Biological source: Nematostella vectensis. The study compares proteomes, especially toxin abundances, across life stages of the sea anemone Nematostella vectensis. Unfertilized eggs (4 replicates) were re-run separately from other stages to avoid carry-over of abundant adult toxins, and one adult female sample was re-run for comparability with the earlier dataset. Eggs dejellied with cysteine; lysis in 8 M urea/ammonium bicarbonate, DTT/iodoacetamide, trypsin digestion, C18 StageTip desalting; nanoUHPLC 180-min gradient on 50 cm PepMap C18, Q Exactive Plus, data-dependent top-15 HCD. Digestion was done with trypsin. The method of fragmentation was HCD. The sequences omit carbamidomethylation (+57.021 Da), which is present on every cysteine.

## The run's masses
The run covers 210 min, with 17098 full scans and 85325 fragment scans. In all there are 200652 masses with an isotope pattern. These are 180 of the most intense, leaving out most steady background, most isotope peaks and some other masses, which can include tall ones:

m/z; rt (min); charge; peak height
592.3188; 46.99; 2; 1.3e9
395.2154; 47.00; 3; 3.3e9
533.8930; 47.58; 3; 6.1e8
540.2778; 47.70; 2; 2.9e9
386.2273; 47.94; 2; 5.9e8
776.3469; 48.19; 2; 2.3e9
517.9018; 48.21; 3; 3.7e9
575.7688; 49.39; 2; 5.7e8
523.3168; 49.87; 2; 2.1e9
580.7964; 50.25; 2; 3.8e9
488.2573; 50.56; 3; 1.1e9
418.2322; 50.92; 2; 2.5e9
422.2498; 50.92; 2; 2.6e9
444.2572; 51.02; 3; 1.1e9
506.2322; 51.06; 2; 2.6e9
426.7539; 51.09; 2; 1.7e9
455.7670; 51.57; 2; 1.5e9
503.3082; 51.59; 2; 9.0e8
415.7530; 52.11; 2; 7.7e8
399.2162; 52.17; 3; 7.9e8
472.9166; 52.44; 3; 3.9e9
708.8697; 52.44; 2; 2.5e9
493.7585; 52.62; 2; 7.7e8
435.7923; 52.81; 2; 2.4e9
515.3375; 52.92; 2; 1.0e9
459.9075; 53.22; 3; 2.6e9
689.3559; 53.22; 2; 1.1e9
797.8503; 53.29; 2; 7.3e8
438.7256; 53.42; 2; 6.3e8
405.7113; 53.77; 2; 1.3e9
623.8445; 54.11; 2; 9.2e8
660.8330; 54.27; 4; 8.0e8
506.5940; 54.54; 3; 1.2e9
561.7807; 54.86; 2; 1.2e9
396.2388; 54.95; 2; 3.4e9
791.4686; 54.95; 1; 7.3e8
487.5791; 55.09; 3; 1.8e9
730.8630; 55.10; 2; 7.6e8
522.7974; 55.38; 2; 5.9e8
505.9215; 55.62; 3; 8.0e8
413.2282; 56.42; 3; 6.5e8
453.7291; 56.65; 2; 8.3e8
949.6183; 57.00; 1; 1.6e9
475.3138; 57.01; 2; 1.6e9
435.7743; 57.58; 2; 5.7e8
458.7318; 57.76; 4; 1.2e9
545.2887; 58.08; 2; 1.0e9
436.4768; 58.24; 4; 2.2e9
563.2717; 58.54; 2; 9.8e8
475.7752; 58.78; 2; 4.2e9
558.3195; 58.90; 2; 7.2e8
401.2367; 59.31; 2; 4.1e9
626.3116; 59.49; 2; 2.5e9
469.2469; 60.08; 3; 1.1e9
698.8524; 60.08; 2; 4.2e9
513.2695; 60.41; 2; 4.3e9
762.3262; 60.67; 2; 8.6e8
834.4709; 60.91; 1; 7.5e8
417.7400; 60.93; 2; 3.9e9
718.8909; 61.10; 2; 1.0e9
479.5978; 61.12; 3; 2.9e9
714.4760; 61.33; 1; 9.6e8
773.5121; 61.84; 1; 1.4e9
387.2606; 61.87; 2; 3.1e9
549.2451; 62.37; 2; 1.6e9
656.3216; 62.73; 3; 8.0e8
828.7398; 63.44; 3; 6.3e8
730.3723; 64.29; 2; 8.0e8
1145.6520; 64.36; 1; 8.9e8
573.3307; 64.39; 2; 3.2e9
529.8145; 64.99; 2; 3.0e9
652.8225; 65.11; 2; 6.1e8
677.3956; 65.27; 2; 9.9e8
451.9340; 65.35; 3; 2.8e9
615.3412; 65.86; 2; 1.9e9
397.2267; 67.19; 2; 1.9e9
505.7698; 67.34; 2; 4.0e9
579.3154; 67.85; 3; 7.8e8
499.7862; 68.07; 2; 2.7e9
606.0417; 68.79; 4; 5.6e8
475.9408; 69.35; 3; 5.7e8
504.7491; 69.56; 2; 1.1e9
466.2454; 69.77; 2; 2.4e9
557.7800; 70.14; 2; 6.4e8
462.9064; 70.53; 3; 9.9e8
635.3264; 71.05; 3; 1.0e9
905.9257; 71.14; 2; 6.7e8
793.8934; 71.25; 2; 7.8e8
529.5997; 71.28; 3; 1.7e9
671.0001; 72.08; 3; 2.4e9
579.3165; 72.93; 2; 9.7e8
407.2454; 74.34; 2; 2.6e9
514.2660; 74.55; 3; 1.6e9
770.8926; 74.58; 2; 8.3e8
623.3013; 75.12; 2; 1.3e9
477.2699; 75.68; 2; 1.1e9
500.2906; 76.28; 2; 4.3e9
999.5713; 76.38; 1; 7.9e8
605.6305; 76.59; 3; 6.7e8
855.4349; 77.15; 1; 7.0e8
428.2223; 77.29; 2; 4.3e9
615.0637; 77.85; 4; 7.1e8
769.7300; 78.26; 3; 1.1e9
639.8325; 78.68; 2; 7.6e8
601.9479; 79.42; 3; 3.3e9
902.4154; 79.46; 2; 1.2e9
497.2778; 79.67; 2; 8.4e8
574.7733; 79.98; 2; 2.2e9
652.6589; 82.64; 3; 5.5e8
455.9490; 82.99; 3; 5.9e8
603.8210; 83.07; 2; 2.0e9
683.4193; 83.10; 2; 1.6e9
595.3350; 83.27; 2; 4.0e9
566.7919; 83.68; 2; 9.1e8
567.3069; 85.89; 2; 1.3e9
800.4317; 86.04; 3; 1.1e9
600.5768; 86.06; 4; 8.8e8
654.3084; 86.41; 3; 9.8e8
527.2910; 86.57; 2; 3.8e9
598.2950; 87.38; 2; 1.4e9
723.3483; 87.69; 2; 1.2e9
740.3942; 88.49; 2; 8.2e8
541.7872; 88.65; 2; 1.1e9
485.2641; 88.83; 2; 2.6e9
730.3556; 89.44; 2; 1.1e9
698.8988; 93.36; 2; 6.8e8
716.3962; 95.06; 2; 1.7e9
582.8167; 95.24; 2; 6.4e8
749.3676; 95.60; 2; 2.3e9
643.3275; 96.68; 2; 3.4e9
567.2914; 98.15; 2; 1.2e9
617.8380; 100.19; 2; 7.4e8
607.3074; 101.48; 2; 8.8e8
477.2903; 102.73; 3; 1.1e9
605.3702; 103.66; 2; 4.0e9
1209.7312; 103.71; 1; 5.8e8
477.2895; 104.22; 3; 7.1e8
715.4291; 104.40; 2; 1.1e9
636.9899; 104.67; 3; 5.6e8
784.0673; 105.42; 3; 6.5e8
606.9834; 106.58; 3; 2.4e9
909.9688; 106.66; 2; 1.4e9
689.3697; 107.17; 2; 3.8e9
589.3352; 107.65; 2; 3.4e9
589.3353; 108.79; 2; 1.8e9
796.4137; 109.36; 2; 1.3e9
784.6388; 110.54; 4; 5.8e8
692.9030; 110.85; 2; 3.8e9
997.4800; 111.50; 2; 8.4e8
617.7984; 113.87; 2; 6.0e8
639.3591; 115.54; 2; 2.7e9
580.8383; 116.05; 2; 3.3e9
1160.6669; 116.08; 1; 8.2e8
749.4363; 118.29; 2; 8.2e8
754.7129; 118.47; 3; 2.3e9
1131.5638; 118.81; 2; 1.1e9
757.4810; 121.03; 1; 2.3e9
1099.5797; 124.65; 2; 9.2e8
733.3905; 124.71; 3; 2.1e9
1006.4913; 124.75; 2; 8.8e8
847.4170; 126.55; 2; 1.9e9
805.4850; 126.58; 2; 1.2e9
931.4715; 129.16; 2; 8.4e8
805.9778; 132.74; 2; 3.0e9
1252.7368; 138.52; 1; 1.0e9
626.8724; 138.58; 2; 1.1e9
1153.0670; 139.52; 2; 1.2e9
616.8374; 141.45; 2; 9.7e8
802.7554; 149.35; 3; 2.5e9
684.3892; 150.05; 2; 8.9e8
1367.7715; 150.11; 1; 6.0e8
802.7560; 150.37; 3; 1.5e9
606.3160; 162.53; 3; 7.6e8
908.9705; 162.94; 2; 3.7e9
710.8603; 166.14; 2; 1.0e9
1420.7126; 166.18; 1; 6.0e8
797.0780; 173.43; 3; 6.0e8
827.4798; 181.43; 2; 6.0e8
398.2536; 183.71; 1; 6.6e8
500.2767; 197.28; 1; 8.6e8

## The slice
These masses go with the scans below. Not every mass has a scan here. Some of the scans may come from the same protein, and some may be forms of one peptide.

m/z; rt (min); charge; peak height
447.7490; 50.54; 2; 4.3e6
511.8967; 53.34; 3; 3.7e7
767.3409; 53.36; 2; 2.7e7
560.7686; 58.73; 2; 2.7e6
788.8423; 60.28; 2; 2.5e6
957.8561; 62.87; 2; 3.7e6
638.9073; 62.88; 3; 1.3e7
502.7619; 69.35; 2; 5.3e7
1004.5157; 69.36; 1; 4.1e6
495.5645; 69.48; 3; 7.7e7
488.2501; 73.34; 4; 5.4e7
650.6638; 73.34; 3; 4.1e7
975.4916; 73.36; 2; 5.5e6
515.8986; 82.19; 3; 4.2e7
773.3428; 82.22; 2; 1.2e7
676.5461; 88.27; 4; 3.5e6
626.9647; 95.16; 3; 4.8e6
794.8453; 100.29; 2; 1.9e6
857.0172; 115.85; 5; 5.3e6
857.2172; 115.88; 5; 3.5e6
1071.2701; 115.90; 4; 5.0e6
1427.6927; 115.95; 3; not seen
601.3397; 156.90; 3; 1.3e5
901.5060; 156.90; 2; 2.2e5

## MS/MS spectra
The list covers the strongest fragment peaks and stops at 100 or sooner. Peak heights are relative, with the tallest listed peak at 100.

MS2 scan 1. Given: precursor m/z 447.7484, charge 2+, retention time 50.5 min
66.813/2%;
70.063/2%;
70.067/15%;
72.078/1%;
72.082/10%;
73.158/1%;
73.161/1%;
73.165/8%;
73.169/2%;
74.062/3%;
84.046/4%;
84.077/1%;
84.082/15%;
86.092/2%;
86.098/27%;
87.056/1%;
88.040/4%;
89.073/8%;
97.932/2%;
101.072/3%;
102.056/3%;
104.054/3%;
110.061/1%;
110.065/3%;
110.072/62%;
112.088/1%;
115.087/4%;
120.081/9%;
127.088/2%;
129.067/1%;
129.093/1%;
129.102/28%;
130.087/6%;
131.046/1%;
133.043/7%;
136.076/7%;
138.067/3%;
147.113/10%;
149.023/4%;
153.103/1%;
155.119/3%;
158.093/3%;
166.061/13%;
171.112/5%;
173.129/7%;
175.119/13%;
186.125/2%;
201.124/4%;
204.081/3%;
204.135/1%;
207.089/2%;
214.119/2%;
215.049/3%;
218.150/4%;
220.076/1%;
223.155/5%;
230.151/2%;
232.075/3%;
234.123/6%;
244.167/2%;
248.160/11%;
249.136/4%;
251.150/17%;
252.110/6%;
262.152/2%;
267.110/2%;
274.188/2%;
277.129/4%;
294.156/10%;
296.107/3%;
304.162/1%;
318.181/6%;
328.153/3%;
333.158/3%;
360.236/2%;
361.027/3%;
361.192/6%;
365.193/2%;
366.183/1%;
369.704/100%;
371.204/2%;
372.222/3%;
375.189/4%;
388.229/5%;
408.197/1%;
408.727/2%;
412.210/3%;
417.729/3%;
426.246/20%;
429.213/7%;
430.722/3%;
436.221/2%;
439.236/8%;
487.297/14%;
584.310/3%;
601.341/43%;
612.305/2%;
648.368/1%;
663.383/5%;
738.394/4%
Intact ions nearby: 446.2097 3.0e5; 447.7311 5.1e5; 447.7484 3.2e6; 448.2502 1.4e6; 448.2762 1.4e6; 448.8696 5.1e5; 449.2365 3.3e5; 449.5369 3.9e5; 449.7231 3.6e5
Hits:
* [Carbamyl]-IHNVNVR	fairly confident, 85%
Fragment matches:
| m/z | ion |
|---|---|
| 369.70 | y_6++ |
| 110.07 | immonium H |
| 601.34 | y_5 |
| 129.10 | a_1 |
| 86.10 | immonium L/I |
| 487.30 | y_4 |
| 175.12 | y_1 |
| 294.16 | b_2 |
| 72.08 | immonium V |
| 439.24 | prec-NH3++ |
| 361.19 | y_6-NH3++ |
| 252.11 | HN internal |
| 388.23 | y_3 |
| 738.39 | y_6 |
| 584.31 | y_5-NH3 |
| 158.09 | y_1-NH3 |
| 371.20 | y_3-NH3 |
| 214.12 | NV internal |
| 274.19 | y_2 |
| 186.13 | NV-CO internal |
| 87.06 | immonium N |
| 112.09 | immonium R-NH3 |
| 408.20 | b_3 |

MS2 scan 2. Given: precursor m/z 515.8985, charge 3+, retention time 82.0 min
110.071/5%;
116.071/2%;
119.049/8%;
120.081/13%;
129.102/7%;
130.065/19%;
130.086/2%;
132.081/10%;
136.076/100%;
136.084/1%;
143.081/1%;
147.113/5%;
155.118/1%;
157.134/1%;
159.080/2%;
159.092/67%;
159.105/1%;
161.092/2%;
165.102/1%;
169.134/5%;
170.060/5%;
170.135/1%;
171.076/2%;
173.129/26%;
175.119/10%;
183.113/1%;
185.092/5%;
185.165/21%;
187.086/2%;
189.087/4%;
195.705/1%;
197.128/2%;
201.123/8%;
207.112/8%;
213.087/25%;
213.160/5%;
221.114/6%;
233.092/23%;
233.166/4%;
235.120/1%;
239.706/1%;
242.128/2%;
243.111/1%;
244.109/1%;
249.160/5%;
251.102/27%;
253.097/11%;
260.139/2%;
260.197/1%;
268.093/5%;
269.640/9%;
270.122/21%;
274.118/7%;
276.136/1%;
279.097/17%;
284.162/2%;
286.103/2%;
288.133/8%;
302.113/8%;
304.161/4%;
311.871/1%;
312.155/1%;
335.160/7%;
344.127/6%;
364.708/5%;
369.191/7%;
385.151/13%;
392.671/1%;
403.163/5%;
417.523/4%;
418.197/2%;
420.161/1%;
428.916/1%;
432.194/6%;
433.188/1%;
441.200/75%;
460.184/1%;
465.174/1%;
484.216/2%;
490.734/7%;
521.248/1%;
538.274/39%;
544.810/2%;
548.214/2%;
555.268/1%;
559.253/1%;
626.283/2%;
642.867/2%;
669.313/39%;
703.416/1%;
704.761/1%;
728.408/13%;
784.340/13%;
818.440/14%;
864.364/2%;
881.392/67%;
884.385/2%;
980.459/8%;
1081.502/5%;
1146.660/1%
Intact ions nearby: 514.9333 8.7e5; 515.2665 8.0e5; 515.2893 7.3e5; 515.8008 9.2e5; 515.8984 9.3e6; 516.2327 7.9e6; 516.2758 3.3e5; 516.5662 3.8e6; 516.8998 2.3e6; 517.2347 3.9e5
Hits:
* YDWTVPDMPHER	confident, 99%
Fragment matches:
| m/z | ion |
|---|---|
| 136.08 | immonium Y |
| 441.20 | y_7++ |
| 881.39 | y_7 |
| 159.09 | immonium W |
| 538.27 | y_4 |
| 669.31 | y_5 |
| 251.10 | a_2 |
| 173.13 | TV-CO internal |
| 213.09 | PD internal |
| 270.12 | WT-H2O internal |
| 279.10 | b_2 |
| 784.34 | y_6 |
| 385.15 | DWT-H2O internal |
| 175.12 | y_1 |
| 269.64 | y_4++ |
| 288.13 | WT internal |
| 201.12 | TV internal |
| 980.46 | y_8 |
| 302.11 | DW internal |
| 490.73 | y_8++ |
| 274.12 | DW-CO internal |
| 335.16 | y_5++ |
| 221.11 | y_3++ |
| 432.19 | y_7-H2O++ |
| 344.13 | PDM internal |
| 403.16 | DWT internal |
| 110.07 | immonium H |
| 185.09 | PD-CO internal |
| 1081.50 | y_9 |
| 169.13 | VP-CO internal |
| 304.16 | y_2 |
| 197.13 | VP internal |
| 260.14 | WT-CO internal |
| 548.21 | b_4-H2O |
| 864.36 | y_7-NH3 |
| 465.17 | b_3 |
| 521.25 | y_4-NH3 |
| 170.14 | VP-CO internal M+1 |
| 183.11 | TV-H2O internal |
| 235.12 | PH internal |
| 392.67 | y_6++ |
| 312.16 | VPD internal |

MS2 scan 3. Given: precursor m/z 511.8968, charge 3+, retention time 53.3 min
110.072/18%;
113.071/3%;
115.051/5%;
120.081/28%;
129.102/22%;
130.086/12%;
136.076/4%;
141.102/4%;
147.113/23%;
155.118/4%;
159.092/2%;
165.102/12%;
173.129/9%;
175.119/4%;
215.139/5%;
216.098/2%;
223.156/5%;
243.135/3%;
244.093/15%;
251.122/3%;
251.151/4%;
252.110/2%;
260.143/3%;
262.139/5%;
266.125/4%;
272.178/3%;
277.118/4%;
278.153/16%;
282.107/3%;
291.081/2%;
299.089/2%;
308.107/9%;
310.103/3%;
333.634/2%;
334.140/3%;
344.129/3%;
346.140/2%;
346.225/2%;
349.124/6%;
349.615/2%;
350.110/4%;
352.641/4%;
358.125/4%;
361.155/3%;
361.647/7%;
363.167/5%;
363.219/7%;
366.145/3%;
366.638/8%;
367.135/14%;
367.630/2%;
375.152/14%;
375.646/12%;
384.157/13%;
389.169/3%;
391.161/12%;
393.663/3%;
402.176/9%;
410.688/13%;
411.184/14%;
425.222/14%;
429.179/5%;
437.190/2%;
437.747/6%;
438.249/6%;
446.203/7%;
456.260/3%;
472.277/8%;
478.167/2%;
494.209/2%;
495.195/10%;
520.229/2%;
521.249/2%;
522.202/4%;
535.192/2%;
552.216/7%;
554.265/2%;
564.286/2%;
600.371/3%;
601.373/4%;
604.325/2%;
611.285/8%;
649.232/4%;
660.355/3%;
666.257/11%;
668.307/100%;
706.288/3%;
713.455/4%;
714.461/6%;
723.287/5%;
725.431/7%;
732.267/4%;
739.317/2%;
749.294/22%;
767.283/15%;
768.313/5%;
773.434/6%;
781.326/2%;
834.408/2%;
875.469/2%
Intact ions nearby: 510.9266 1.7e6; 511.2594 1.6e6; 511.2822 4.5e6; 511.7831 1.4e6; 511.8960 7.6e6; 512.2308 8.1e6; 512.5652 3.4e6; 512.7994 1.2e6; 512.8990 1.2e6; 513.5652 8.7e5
Hits:
* DNHQGNTVGGEFMK	confident, 99%
Fragment matches:
| m/z | ion |
|---|---|
| 668.31 | y_6 |
| 120.08 | immonium F |
| 147.11 | y_1 |
| 129.10 | y_1-H2O |
| 749.29 | b_7-H2O |
| 110.07 | immonium H |
| 278.15 | y_2 |
| 244.09 | GGE internal |
| 425.22 | y_3 |
| 375.15 | b_7-H2O++ |
| 367.14 | b_3 |
| 384.16 | b_7++ |
| 375.65 | b_7-NH3++ |
| 391.16 | GGEF internal |
| 130.09 | y_1-NH3 |
| 666.26 | b_6 |
| 495.20 | b_4 |
| 611.29 | y_5 |
| 552.22 | b_5 |
| 349.12 | b_3-H2O |
| 115.05 | GG internal |
| 266.13 | HQ internal |
| 649.23 | b_6-NH3 |
| 350.11 | b_3-NH3 |
| 277.12 | EF internal |
| 260.14 | y_2-H2O |
| 334.14 | GEF internal |
| 478.17 | b_4-NH3 |
| 437.19 | NHQG internal |
| 535.19 | b_5-NH3 |
| 252.11 | NH internal |
| 216.10 | NT internal |
| 554.27 | y_4 |
| 333.63 | b_6++ |

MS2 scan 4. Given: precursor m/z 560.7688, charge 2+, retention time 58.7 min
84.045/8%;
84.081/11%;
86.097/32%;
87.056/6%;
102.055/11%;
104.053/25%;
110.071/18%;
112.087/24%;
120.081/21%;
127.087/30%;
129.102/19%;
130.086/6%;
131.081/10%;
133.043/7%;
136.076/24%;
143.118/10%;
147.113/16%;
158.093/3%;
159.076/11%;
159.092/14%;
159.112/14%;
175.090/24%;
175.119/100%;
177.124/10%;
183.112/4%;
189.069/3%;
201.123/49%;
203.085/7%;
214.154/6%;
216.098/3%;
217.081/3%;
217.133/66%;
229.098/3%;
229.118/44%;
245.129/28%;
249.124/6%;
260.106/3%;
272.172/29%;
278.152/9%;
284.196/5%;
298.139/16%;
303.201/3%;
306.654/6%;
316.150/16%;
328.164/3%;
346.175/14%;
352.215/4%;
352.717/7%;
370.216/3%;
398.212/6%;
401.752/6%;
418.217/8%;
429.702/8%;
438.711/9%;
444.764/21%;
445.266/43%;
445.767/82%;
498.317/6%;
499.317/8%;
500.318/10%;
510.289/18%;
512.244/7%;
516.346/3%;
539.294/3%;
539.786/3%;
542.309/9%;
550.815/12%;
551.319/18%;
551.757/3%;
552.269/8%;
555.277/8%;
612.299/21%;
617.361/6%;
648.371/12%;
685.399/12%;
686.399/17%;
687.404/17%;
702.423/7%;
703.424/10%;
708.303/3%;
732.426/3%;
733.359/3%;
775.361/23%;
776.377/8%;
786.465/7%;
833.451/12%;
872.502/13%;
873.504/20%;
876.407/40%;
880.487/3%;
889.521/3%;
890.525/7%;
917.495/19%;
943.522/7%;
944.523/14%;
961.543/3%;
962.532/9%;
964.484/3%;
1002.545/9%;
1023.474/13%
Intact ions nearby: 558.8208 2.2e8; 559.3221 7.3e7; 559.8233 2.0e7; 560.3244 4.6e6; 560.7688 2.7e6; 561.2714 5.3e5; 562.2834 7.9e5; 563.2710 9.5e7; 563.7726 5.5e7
Hits:
* PFTYGHWGR	confident, 99%
Fragment matches:
| m/z | ion |
|---|---|
| 175.12 | y_1 |
| 217.13 | a_2 |
| 876.41 | y_7 |
| 245.13 | b_2 |
| 136.08 | immonium Y |
| 112.09 | immonium R-NH3 |
| 775.36 | y_6 |
| 612.30 | y_5 |
| 120.08 | immonium F |
| 110.07 | immonium H |
| 298.14 | y_5-NH3++ |
| 346.18 | b_3 |
| 159.09 | immonium W |
| 1023.47 | y_8 |
| 438.71 | y_7++ |
| 555.28 | y_4 |
| 429.70 | y_7-H2O++ |
| 418.22 | y_3 |
| 512.24 | y_8++ |
| 306.65 | y_5++ |
| 158.09 | y_1-NH3 |
| 328.16 | b_3-H2O |
| 551.76 | prec-H2O++ |

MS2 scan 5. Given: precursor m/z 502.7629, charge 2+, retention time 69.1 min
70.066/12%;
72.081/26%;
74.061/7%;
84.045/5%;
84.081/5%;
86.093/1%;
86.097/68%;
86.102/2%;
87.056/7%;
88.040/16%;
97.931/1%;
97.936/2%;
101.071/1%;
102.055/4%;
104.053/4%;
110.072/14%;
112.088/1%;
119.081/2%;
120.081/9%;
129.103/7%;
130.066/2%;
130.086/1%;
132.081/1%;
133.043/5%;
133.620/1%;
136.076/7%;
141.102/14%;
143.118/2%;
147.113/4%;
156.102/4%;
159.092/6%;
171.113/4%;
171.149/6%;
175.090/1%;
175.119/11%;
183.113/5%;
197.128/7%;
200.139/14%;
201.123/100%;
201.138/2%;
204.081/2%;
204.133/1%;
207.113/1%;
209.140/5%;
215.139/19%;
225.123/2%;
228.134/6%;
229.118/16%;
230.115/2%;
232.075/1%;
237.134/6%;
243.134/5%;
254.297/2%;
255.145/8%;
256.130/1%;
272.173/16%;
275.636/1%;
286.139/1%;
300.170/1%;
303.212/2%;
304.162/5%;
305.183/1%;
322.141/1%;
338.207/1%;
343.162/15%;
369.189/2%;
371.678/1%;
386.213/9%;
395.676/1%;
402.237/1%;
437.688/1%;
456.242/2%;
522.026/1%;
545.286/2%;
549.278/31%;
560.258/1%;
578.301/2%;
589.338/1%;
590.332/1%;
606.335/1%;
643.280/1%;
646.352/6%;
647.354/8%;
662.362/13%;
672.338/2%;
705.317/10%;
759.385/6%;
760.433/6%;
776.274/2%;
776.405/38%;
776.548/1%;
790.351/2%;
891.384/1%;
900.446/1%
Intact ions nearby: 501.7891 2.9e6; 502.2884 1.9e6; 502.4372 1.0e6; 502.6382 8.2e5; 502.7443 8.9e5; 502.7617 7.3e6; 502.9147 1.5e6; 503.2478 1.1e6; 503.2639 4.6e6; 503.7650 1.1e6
Hits:
* DINLYNPR	confident, 99%
Fragment matches:
| m/z | ion |
|---|---|
| 201.12 | a_2 |
| 86.10 | immonium L/I |
| 776.41 | y_6 |
| 549.28 | y_4 |
| 88.04 | a_1 |
| 272.17 | y_2 |
| 229.12 | b_2 |
| 343.16 | b_3 |
| 200.14 | IN-CO internal |
| 662.36 | y_5 |
| 70.07 | immonium P |
| 175.12 | y_1 |
| 386.21 | y_3 |
| 255.15 | y_2-NH3 |
| 136.08 | immonium Y |
| 87.06 | immonium N |
| 759.39 | y_6-NH3 |
| 228.13 | IN internal |
| 369.19 | y_3-NH3 |
| 456.24 | b_4 |
| 112.09 | immonium R-NH3 |

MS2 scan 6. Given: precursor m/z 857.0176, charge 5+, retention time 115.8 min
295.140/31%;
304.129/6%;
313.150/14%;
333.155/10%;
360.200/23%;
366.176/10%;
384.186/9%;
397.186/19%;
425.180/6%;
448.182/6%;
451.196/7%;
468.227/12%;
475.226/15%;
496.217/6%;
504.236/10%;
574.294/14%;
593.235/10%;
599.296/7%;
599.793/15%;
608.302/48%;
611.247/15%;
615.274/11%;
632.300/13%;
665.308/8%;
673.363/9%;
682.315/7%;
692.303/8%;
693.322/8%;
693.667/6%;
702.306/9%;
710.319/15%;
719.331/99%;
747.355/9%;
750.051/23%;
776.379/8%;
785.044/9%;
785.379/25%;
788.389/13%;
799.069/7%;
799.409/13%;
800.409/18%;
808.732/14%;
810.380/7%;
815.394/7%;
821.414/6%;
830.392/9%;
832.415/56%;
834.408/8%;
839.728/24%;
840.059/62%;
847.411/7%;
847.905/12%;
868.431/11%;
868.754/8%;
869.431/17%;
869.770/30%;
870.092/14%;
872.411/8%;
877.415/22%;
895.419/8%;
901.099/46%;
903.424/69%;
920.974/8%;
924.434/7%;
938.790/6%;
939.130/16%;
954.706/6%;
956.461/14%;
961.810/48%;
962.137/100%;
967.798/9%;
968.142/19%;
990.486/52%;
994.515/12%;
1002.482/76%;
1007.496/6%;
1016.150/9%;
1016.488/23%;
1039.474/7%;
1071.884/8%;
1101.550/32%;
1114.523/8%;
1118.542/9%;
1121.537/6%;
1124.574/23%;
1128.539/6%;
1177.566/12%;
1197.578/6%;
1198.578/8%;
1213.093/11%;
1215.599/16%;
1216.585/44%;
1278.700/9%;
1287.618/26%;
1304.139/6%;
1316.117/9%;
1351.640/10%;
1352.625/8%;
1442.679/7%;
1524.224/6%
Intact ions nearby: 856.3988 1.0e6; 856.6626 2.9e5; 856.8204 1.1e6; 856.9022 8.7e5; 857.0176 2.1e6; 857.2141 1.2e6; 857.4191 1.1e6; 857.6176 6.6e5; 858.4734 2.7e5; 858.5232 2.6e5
Hits:
* NYPMHLDNSSFLGLDRHDLQYLAISYPQSAISQNNEK picked at isotope +2	tentative, 55%
* N[Deamidated]YPMHLDNSSFLGLDRHDLQYLAISYPQSAISQNNEK picked at isotope +1	doubtful, 20%
* NYPMHLDNSSFLGLDRHDLQ[Deamidated]YLAISYPQSAISQNNEK picked at isotope +1	doubtful, 10%
* NYPMHLDN[Deamidated]SSFLGLDRHDLQYLAISYPQSAISQNNEK picked at isotope +1	doubtful, 5%
A deamidated peptide is hard to tell from a heavier isotope of the unmodified one.
Fragment matches for the first candidate:
| m/z | ion |
|---|---|
| 719.33 | y_6 |
| 840.06 | b_21+++ M+1 |
| 832.42 | y_7 |
| 990.49 | y_9 |
| 608.30 | y_11++ |
| 901.10 | b_23+++ |
| 1216.59 | b_32+++ |
| 295.14 | PQS-H2O internal |
| 785.38 | b_20+++ |
| 839.73 | b_21+++ |
| 877.42 | b_22+++ |
| 1215.60 | y_11 |
| 939.13 | b_24+++ M+1 |
| 710.32 | b_12++ |
| 599.79 | y_11-NH3++ |
| 313.15 | PQS internal |
| 632.30 | y_5 |
| 1177.57 | b_20++ |
| 615.27 | y_5-NH3 |
| 504.24 | y_4 |
| 366.18 | HLD internal |
| 702.31 | y_6-NH3 |
| 384.19 | PQSA internal |
| 967.80 | b_25+++ |
| 1118.54 | y_10 |
| 1198.58 | y_11-NH3 |
| 1442.68 | b_25-NH3++ |
| 599.30 | y_11-H2O++ |
| 815.39 | y_7-NH3 |
| 1197.58 | y_11-H2O |
| 1524.22 | b_26-NH3++ |
| 938.79 | b_24+++ |

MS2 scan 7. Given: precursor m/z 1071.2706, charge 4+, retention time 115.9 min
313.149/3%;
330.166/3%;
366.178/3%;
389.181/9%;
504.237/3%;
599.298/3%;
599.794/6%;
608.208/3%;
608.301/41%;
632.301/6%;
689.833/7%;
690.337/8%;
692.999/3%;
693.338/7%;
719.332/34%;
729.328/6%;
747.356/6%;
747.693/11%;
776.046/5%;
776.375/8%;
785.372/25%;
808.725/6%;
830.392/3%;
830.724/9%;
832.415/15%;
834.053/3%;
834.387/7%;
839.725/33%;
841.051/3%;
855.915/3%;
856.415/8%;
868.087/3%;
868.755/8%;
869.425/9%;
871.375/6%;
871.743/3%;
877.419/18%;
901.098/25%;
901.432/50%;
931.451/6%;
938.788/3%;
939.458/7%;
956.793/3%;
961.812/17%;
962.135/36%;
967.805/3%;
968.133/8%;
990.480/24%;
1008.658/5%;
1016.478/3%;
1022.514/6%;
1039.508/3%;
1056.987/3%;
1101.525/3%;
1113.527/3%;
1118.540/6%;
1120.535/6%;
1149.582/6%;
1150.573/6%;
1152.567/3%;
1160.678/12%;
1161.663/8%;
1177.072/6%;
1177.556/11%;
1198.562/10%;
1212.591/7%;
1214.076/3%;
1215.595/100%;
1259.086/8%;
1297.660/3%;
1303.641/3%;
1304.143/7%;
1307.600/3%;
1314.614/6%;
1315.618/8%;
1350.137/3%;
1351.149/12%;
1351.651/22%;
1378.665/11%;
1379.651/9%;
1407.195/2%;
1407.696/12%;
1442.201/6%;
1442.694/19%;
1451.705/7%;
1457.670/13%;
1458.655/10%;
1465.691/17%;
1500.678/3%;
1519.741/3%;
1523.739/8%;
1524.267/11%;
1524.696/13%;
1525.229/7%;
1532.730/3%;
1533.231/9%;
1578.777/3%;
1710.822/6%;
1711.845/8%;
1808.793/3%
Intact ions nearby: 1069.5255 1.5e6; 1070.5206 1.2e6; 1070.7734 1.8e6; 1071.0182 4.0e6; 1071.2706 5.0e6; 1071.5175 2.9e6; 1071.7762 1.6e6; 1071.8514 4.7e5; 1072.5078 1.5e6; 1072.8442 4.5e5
Hits:
* NYPMHLDNSSFLGLDRHDLQYLAISYPQSAISQNNEK picked at isotope +3	fairly confident, 90%
Fragment matches:
| m/z | ion |
|---|---|
| 1215.60 | y_11 |
| 901.43 | b_23+++ M+1 |
| 608.30 | y_11++ |
| 719.33 | y_6 |
| 839.73 | b_21+++ |
| 901.10 | b_23+++ |
| 785.37 | b_20+++ |
| 990.48 | y_9 |
| 1351.65 | b_23++ M+1 |
| 1442.69 | b_25-NH3++ |
| 877.42 | b_22+++ |
| 1465.69 | y_13 |
| 832.42 | y_7 |
| 1351.15 | b_23++ |
| 1407.70 | b_24++ |
| 1177.56 | b_20++ |
| 1378.67 | y_12 |
| 1458.66 | b_13-H2O |
| 1198.56 | y_11-NH3 |
| 1533.23 | b_26++ M+1 |
| 389.18 | YPQ internal |
| 1259.09 | b_21++ |
| 968.13 | b_25+++ M+1 |
| 1315.62 | b_22++ |
| 1523.74 | b_26-H2O++ |
| 690.34 | y_12++ M+1 |
| 689.83 | y_12++ |
| 1118.54 | y_10 |
| 1442.20 | b_25-H2O++ |
| 871.38 | b_7 |
| 632.30 | y_5 |
| 599.79 | y_11-NH3++ |
| 1113.53 | b_19++ |
| 504.24 | y_4 |
| 1101.53 | y_10-NH3 |
| 1578.78 | y_14 |
| 599.30 | y_11-H2O++ |
| 313.15 | PQS internal |
| 1532.73 | b_26++ |
| 938.79 | b_24+++ |
| 967.81 | b_25+++ |
| 366.18 | HLD internal |
| 1056.99 | b_18++ |

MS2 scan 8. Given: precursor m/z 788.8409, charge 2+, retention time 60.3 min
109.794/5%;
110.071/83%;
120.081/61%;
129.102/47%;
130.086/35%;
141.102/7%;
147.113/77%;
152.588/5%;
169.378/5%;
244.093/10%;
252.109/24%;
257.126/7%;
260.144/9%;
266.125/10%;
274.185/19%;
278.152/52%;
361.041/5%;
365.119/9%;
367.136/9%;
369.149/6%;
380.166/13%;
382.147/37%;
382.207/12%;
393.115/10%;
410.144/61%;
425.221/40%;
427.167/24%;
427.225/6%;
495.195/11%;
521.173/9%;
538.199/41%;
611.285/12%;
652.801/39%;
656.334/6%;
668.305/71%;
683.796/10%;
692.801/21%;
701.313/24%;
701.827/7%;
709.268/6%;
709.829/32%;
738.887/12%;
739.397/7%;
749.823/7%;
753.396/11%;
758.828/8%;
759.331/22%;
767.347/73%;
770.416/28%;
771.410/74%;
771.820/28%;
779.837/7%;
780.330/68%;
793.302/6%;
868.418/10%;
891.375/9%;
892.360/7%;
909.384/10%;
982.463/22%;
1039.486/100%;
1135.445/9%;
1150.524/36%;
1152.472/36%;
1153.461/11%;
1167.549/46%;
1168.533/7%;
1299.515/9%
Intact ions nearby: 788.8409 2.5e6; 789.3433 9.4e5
Relative to scan 3, the neutral mass is about 43.00 Da heavier. Shared peaks include scan 3's y_1, y_2, y_3, y_5 and y_6. Shifted by that mass: scan 3's b_3 to 410.14, b_4 to 538.20, b_6 to 709.27.
Hits:
* [Carbamyl]-DNHQGNTVGGEFMK	fairly confident, 90%
Fragment matches:
| m/z | ion |
|---|---|
| 1039.49 | y_10 |
| 110.07 | immonium H |
| 147.11 | y_1 |
| 668.31 | y_6 |
| 780.33 | prec-NH3++ |
| 120.08 | immonium F |
| 410.14 | b_3 |
| 278.15 | y_2 |
| 129.10 | y_1-H2O |
| 1167.55 | y_11 |
| 538.20 | b_4 |
| 425.22 | y_3 |
| 652.80 | y_12++ |
| 382.15 | a_3 |
| 1150.52 | y_11-NH3 |
| 1152.47 | b_11 |
| 130.09 | y_1-NH3 |
| 709.83 | y_13++ |
| 701.31 | y_13-NH3++ |
| 252.11 | NH internal |
| 982.46 | y_9 |
| 380.17 | NHQ internal |
| 611.29 | y_5 |
| 868.42 | y_8 |
| 266.13 | HQ internal |
| 244.09 | GGE internal |
| 909.38 | b_8 |
| 393.12 | b_3-NH3 |
| 521.17 | b_4-NH3 |
| 1135.45 | b_11-NH3 |
| 1299.52 | b_12 |
| 891.38 | b_8-H2O |
| 260.14 | y_2-H2O |
| 779.84 | prec-H2O++ |
| 892.36 | b_8-NH3 |
| 709.27 | b_6 |

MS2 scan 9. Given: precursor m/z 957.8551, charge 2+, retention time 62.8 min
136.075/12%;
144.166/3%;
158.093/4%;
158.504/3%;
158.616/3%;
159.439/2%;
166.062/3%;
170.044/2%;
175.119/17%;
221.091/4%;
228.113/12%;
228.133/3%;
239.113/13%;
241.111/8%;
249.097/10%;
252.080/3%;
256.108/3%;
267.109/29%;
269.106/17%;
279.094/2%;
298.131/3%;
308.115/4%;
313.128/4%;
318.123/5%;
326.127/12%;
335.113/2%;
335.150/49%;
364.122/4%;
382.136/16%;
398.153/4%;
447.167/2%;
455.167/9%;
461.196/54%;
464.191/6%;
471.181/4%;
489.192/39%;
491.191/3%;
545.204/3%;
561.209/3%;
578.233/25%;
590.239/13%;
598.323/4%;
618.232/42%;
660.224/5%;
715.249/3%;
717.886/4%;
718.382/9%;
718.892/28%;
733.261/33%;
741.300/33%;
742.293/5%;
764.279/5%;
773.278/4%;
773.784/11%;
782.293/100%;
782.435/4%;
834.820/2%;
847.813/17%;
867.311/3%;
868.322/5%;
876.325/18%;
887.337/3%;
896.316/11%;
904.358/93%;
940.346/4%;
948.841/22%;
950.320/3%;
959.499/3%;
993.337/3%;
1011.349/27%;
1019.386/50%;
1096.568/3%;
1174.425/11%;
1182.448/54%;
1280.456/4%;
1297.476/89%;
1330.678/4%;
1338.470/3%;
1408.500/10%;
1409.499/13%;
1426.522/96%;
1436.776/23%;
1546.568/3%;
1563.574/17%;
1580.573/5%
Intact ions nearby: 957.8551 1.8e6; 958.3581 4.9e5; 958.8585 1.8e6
Hits:
* YGMHEDYDYYNECR	confident, 99%
Fragment matches:
| m/z | ion |
|---|---|
| 782.29 | y_11++ |
| 1426.52 | y_10 |
| 904.36 | y_6 |
| 1297.48 | y_9 |
| 1182.45 | y_8 |
| 461.20 | a_4 |
| 1019.39 | y_7 |
| 335.15 | y_2 |
| 618.23 | b_5 |
| 489.19 | b_4 |
| 733.26 | b_6 |
| 741.30 | y_5 |
| 267.11 | HE internal |
| 1011.35 | b_8 |
| 578.23 | y_4 |
| 948.84 | prec-H2O++ |
| 876.33 | y_13++ |
| 847.81 | y_12++ |
| 1563.57 | y_11 |
| 269.11 | MH internal |
| 175.12 | y_1 |
| 382.14 | HED internal |
| 590.24 | a_5 |
| 239.11 | HE-CO internal |
| 1409.50 | y_10-NH3 |
| 136.08 | immonium Y |
| 326.13 | GMH internal |
| 1174.43 | b_9 |
| 896.32 | b_7 |
| 773.78 | y_11-NH3++ |
| 1408.50 | y_10-H2O |
| 249.10 | HE-H2O internal |
| 455.17 | GMHE internal |
| 241.11 | MH-CO internal |
| 464.19 | y_3 |
| 1580.57 | b_12 |
| 868.32 | a_7 |
| 318.12 | y_2-NH3 |
| 221.09 | b_2 |
| 1280.46 | y_9-NH3 |
| 364.12 | HED-H2O internal |
| 158.09 | y_1-NH3 |
| 471.18 | b_4-H2O |
| 773.28 | y_11-H2O++ |
| 561.21 | y_4-NH3 |
| 993.34 | b_8-H2O |
| 715.25 | b_6-H2O |
| 887.34 | y_6-NH3 |
| 867.31 | y_13-H2O++ |
| 1546.57 | y_11-NH3 |
| 447.17 | y_3-NH3 |
| 279.09 | DY internal |

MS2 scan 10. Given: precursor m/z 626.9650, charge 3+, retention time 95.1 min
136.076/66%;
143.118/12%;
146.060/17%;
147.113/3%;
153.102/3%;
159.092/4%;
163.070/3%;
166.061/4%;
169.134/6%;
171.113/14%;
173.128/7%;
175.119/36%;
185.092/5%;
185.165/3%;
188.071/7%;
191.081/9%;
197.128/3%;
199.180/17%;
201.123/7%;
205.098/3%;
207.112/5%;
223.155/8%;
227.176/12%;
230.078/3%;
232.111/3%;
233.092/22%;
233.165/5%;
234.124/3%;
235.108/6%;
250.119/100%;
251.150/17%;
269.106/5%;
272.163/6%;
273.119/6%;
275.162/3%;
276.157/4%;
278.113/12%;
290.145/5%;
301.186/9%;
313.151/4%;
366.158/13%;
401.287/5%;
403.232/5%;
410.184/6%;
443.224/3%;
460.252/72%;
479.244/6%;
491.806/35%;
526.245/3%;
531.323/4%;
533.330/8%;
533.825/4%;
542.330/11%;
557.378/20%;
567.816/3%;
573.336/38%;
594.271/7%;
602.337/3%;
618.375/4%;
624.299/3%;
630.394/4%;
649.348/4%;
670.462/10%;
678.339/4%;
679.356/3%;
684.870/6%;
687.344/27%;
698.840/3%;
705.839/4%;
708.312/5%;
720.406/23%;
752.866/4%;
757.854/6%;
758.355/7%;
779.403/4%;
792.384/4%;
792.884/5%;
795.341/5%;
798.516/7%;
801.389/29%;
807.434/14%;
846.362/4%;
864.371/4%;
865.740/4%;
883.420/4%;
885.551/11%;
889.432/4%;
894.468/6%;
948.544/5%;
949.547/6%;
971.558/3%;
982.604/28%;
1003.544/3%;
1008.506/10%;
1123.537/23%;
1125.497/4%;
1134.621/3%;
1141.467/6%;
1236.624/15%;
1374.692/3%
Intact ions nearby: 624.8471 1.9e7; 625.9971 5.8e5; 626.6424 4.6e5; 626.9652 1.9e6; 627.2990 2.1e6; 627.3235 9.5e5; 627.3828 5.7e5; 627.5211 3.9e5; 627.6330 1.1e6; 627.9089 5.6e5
Hits:
* NYPMHLDNSSFLGLDR	confident, 99%
Fragment matches:
| m/z | ion |
|---|---|
| 250.12 | a_2 |
| 460.25 | y_4 |
| 136.08 | immonium Y |
| 573.34 | y_5 |
| 175.12 | y_1 |
| 801.39 | y_14++ |
| 687.34 | y_12++ |
| 1123.54 | y_10 |
| 720.41 | y_6 |
| 251.15 | HL internal |
| 1236.62 | y_11 |
| 807.43 | y_7 |
| 171.11 | LG internal |
| 366.16 | PMH internal |
| 143.12 | LG-CO internal |
| 278.11 | b_2 |
| 1008.51 | y_9 |
| 223.16 | HL-CO internal |
| 594.27 | PMHLD internal |
| 894.47 | y_8 |
| 479.24 | PMHL internal |
| 235.11 | SF internal |
| 273.12 | y_2-NH3 |
| 1141.47 | b_10-H2O |
| 290.15 | y_2 |
| 207.11 | SF-CO internal |
| 403.23 | y_3 |
| 792.88 | y_14-NH3++ |
| 708.31 | PMHLDN internal |
| 269.11 | MH internal |
| 752.87 | y_13++ |
| 678.34 | y_12-H2O++ |
| 792.38 | y_14-H2O++ |
| 230.08 | DN internal |
| 443.22 | y_4-NH3 |

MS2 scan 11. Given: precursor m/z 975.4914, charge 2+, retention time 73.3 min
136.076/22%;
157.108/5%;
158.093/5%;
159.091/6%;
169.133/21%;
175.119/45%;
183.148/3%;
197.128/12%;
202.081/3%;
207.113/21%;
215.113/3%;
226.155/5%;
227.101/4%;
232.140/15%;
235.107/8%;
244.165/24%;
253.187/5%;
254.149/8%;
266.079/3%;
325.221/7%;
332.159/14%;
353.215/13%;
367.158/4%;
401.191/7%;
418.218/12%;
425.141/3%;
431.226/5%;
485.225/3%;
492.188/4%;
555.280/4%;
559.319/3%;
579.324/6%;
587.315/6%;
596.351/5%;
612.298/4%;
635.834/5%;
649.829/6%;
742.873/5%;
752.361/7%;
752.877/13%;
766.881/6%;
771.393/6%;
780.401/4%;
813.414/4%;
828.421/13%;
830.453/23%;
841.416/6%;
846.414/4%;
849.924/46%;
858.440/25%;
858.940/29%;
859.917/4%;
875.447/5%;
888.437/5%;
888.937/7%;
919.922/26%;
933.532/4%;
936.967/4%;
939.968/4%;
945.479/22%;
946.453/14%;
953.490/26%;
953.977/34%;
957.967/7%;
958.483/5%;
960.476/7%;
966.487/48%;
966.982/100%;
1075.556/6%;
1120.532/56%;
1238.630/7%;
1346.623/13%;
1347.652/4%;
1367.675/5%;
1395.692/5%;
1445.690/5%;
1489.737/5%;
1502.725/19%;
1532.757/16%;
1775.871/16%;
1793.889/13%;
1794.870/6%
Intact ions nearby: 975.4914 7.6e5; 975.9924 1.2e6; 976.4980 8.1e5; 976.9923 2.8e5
Against scan 4, this peptide measures about 829.45 Da heavier. Shared peaks include that scan's y_1, y_3, y_4 and y_5.
Hits:
* AYPVGVSRPFTYGHWGR	confident, 99%
Fragment matches:
| m/z | ion |
|---|---|
| 966.98 | prec-NH3++ |
| 1120.53 | y_9 |
| 966.49 | prec-H2O++ |
| 849.92 | y_15-NH3++ |
| 175.12 | y_1 |
| 858.94 | y_15++ M+1 |
| 858.44 | y_15++ |
| 830.45 | b_8 |
| 136.08 | immonium Y |
| 207.11 | a_2 |
| 169.13 | PV-CO internal |
| 1502.73 | y_13-NH3 |
| 1532.76 | b_14 |
| 1775.87 | b_16 |
| 232.14 | y_2 |
| 332.16 | b_3 |
| 353.22 | PVGV internal |
| 1346.62 | y_11-NH3 |
| 197.13 | PV internal |
| 418.22 | y_3 |
| 254.15 | PVG internal |
| 235.11 | b_2 |
| 401.19 | y_3-NH3 |
| 888.94 | b_16++ M+1 |
| 159.09 | immonium W |
| 587.32 | b_6 |
| 766.88 | b_14++ |
| 888.44 | b_16++ |
| 157.11 | y_1-H2O |
| 1395.69 | b_13 |
| 158.09 | y_1-NH3 |
| 596.35 | PVGVSR internal |
| 1445.69 | y_12-NH3 |
| 431.23 | b_4 |
| 555.28 | y_4 |
| 939.97 | y_16++ |
| 859.92 | b_15++ |
| 612.30 | y_5 |
| 813.41 | b_8-NH3 |
| 215.11 | y_2-NH3 |
| 559.32 | a_6 |

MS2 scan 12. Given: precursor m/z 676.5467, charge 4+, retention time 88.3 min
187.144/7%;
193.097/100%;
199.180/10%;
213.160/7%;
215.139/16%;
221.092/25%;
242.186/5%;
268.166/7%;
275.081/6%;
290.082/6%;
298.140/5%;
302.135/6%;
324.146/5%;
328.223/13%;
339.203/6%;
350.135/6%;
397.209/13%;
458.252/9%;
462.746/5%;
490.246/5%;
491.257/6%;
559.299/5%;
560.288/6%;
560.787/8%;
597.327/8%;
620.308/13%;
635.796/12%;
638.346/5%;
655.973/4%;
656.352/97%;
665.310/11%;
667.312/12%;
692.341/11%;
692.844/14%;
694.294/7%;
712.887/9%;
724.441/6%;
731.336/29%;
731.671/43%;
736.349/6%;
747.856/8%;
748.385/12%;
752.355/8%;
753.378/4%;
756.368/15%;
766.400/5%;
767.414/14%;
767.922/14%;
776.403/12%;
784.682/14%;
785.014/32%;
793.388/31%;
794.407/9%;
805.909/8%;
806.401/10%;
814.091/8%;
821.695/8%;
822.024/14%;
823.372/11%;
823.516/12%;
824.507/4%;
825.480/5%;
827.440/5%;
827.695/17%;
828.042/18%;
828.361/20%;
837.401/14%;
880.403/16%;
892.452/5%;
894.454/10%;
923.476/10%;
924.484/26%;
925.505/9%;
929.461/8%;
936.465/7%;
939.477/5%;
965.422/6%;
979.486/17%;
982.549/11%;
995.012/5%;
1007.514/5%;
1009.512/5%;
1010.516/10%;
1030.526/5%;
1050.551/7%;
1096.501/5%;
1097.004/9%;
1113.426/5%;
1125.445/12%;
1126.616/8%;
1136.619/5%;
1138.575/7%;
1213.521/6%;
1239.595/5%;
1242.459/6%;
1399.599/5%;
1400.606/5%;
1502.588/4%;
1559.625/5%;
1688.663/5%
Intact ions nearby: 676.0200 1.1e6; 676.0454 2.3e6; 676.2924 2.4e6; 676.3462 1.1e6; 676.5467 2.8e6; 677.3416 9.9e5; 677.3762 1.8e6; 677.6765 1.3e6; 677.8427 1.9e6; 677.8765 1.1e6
Hits:
* GYECPEERDYYPYWHPTPWR picked at isotope +2	confident, 99%
Fragment matches:
| m/z | ion |
|---|---|
| 193.10 | a_2 |
| 656.35 | y_5 |
| 731.67 | y_16+++ M+1 |
| 785.01 | y_17+++ M+1 |
| 731.34 | y_16+++ |
| 221.09 | b_2 |
| 827.70 | y_18+++ |
| 979.49 | y_7 |
| 784.68 | y_17+++ |
| 620.31 | y_9++ |
| 397.21 | y_6++ |
| 1097.00 | y_16++ M+1 |
| 458.25 | y_3 |
| 350.14 | b_3 |
| 490.25 | y_7++ |
| 1096.50 | y_16++ |
| 638.35 | y_5-H2O |
| 559.30 | y_4 |
| 1239.60 | y_9 |
| 655.97 | y_14+++ |

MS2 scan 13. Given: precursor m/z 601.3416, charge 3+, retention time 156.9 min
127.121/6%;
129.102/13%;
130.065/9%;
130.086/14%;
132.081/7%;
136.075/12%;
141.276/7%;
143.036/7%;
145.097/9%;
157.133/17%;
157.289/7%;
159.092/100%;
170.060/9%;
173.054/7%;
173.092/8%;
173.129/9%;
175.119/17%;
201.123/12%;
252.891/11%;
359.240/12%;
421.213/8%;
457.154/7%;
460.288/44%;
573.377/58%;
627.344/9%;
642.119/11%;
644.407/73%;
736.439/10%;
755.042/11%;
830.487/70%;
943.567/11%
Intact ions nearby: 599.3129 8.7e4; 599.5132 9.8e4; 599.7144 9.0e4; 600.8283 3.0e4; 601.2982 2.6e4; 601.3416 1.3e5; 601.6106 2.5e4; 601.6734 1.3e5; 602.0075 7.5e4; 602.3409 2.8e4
Hits:
* TANQVLMTLWALTALR	fairly confident, 90%
Fragment matches:
| m/z | ion |
|---|---|
| 159.09 | immonium W |
| 644.41 | y_6 |
| 830.49 | y_7 |
| 573.38 | y_5 |
| 460.29 | y_4 |
| 175.12 | y_1 |
| 359.24 | y_3 |
| 943.57 | y_8 |
| 145.10 | a_2 |
| 627.34 | b_6 |
| 173.09 | b_2 |

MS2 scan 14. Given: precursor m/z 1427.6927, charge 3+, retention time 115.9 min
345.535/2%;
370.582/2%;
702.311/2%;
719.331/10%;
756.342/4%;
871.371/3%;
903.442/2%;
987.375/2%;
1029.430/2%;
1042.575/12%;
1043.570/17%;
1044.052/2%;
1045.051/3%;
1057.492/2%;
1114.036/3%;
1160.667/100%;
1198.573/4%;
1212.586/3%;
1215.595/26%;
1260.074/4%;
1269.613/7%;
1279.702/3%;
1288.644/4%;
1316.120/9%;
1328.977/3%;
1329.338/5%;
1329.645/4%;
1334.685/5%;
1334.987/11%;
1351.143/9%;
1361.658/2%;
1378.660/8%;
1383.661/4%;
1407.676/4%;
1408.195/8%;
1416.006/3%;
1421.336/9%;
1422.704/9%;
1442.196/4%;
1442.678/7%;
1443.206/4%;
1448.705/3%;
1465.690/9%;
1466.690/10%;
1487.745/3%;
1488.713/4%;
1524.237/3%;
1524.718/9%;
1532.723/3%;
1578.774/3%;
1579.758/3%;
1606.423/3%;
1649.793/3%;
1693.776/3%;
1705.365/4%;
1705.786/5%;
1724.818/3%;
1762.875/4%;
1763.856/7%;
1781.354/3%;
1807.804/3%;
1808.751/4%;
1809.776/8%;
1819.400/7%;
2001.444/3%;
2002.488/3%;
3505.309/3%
Hits:
* NYPMHLDNSSFLGLDRHDLQYLAISYPQSAISQNNEK picked at isotope +2	fairly confident, 85%
* NYPMHLDNSSFLGLDRHDLQ[Deamidated]YLAISYPQSAISQNNEK picked at isotope +1	doubtful, 5%
A deamidated peptide is hard to tell from a heavier isotope of the unmodified one.
Fragment matches for the first candidate:
| m/z | ion |
|---|---|
| 1215.60 | y_11 |
| 1466.69 | y_13 M+1 |
| 719.33 | y_6 |
| 1421.34 | prec-NH3+++ |
| 1465.69 | y_13 |
| 1351.14 | b_23++ |
| 1378.66 | y_12 |
| 1442.68 | b_25-NH3++ |
| 1407.68 | b_24++ |
| 1198.57 | y_11-NH3 |
| 1442.20 | b_25-H2O++ |
| 1762.88 | y_16 |
| 756.34 | b_6 |
| 2002.49 | b_35++ |
| 1532.72 | b_26++ |
| 1649.79 | y_15 |
| 1524.24 | b_26-NH3++ |
| 2001.44 | y_35++ |
| 1578.77 | y_14 |
| 871.37 | b_7 |
| 702.31 | y_6-NH3 |
| 1361.66 | y_12-NH3 |
| 903.44 | y_8 |

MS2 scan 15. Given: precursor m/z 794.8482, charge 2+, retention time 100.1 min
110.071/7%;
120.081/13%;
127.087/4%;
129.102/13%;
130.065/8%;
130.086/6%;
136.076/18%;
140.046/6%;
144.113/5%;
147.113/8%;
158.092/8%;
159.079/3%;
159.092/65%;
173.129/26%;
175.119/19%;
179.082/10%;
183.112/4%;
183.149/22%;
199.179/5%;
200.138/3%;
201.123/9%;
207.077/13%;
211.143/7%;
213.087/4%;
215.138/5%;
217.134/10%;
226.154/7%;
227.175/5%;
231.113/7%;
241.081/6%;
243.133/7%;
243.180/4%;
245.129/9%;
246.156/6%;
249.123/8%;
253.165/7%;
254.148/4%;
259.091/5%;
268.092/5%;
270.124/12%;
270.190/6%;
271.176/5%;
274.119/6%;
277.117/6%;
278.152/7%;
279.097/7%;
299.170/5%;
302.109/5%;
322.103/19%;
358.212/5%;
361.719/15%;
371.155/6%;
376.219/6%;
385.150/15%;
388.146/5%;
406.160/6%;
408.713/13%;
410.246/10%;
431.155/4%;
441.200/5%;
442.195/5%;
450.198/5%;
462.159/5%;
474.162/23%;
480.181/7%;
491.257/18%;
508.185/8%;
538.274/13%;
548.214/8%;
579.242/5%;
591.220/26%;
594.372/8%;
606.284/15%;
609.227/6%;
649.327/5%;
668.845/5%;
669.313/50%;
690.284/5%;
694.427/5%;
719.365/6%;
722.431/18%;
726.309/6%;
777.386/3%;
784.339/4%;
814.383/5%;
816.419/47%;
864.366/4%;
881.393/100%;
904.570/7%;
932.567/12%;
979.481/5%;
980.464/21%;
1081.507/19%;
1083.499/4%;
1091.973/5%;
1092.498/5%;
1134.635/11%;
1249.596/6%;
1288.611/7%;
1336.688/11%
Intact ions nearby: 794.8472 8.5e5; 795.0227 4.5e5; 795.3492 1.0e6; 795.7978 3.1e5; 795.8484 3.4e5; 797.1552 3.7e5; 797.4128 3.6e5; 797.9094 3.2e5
Relative to scan 2, the neutral mass is about 43.01 Da heavier. The peaks in common include scan 2's y_1, y_4, y_5, y_6, y_7, y_7++, y_8 and y_9. Shifted by that mass: scan 2's b_2 to 322.10, b_3 to 508.19.
Hits:
* [Carbamyl]-YDWTVPDMPHER	fairly confident, 90%
Fragment matches:
| m/z | ion |
|---|---|
| 881.39 | y_7 |
| 159.09 | immonium W |
| 669.31 | y_5 |
| 591.22 | b_4-H2O |
| 173.13 | TV-CO internal |
| 980.46 | y_8 |
| 175.12 | y_1 |
| 322.10 | b_2 |
| 1081.51 | y_9 |
| 136.08 | immonium Y |
| 207.08 | b_1 |
| 538.27 | y_4 |
| 179.08 | a_1 |
| 201.12 | TV internal |
| 508.19 | b_3 |
| 158.09 | y_1-NH3 |
| 110.07 | immonium H |
| 609.23 | b_4 |
| 690.28 | b_5-H2O |
| 441.20 | y_7++ |
| 864.37 | y_7-NH3 |
| 183.11 | TV-H2O internal |
| 784.34 | y_6 |
| 213.09 | PD internal |

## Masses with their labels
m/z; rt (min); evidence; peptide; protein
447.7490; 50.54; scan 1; [Carbamyl]-IHNVNVR; Protein DD3-3 (A7S197)
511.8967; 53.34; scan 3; DNHQGNTVGGEFMK; Protein DD3-3 (A7S197)
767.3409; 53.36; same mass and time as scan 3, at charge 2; DNHQGNTVGGEFMK; Protein DD3-3 (A7S197)
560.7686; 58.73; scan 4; PFTYGHWGR; Protein DD3-3 (A7S197)
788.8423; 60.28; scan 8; [Carbamyl]-DNHQGNTVGGEFMK; Protein DD3-3 (A7S197)
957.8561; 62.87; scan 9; YGMHEDYDYYNECR; Protein DD3-3 (A7S197)
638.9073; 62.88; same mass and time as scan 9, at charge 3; YGMHEDYDYYNECR; Protein DD3-3 (A7S197)
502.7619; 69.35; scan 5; DINLYNPR; Protein DD3-3 (A7S197)
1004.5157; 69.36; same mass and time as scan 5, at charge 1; DINLYNPR; Protein DD3-3 (A7S197)
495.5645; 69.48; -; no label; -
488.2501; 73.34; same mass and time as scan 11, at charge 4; AYPVGVSRPFTYGHWGR; Protein DD3-3 (A7S197)
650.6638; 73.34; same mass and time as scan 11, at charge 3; AYPVGVSRPFTYGHWGR; Protein DD3-3 (A7S197)
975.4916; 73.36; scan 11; AYPVGVSRPFTYGHWGR; Protein DD3-3 (A7S197)
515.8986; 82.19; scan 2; YDWTVPDMPHER; Protein DD3-3 (A7S197)
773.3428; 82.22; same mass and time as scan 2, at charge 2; YDWTVPDMPHER; Protein DD3-3 (A7S197)
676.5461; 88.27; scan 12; GYECPEERDYYPYWHPTPWR picked at isotope +2; Protein DD3-3 (A7S197)
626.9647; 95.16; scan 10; NYPMHLDNSSFLGLDR; Protein DD3-3 (A7S197)
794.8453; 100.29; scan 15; [Carbamyl]-YDWTVPDMPHER; Protein DD3-3 (A7S197)
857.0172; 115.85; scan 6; NYPMHLDNSSFLGLDRHDLQYLAISYPQSAISQNNEK picked at isotope +2 (uncertain); Protein DD3-3 (A7S197)
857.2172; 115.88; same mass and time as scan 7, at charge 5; NYPMHLDNSSFLGLDRHDLQYLAISYPQSAISQNNEK picked at isotope +3; Protein DD3-3 (A7S197)
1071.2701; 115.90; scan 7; NYPMHLDNSSFLGLDRHDLQYLAISYPQSAISQNNEK picked at isotope +3; Protein DD3-3 (A7S197)
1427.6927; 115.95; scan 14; NYPMHLDNSSFLGLDRHDLQYLAISYPQSAISQNNEK picked at isotope +2; Protein DD3-3 (A7S197)
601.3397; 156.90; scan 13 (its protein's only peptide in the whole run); TANQVLMTLWALTALR; Uncharacterized protein (A7S9K2) (rests on one peptide)
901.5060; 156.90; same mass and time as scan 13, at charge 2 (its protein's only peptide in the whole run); TANQVLMTLWALTALR; Uncharacterized protein (A7S9K2) (rests on one peptide)

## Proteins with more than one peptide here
- Scans 1, 2, 3, 4, 5, 6, 7, 8, 9, 10, 11, 12, 14 and 15: 10 peptides of Protein DD3-3 (NEMVEDRAFT_v1g100529, A7S197). These scans cover residues 17-24, 120-133, 166-185, 266-291, 405-411 and 459-512 of its 555 residues.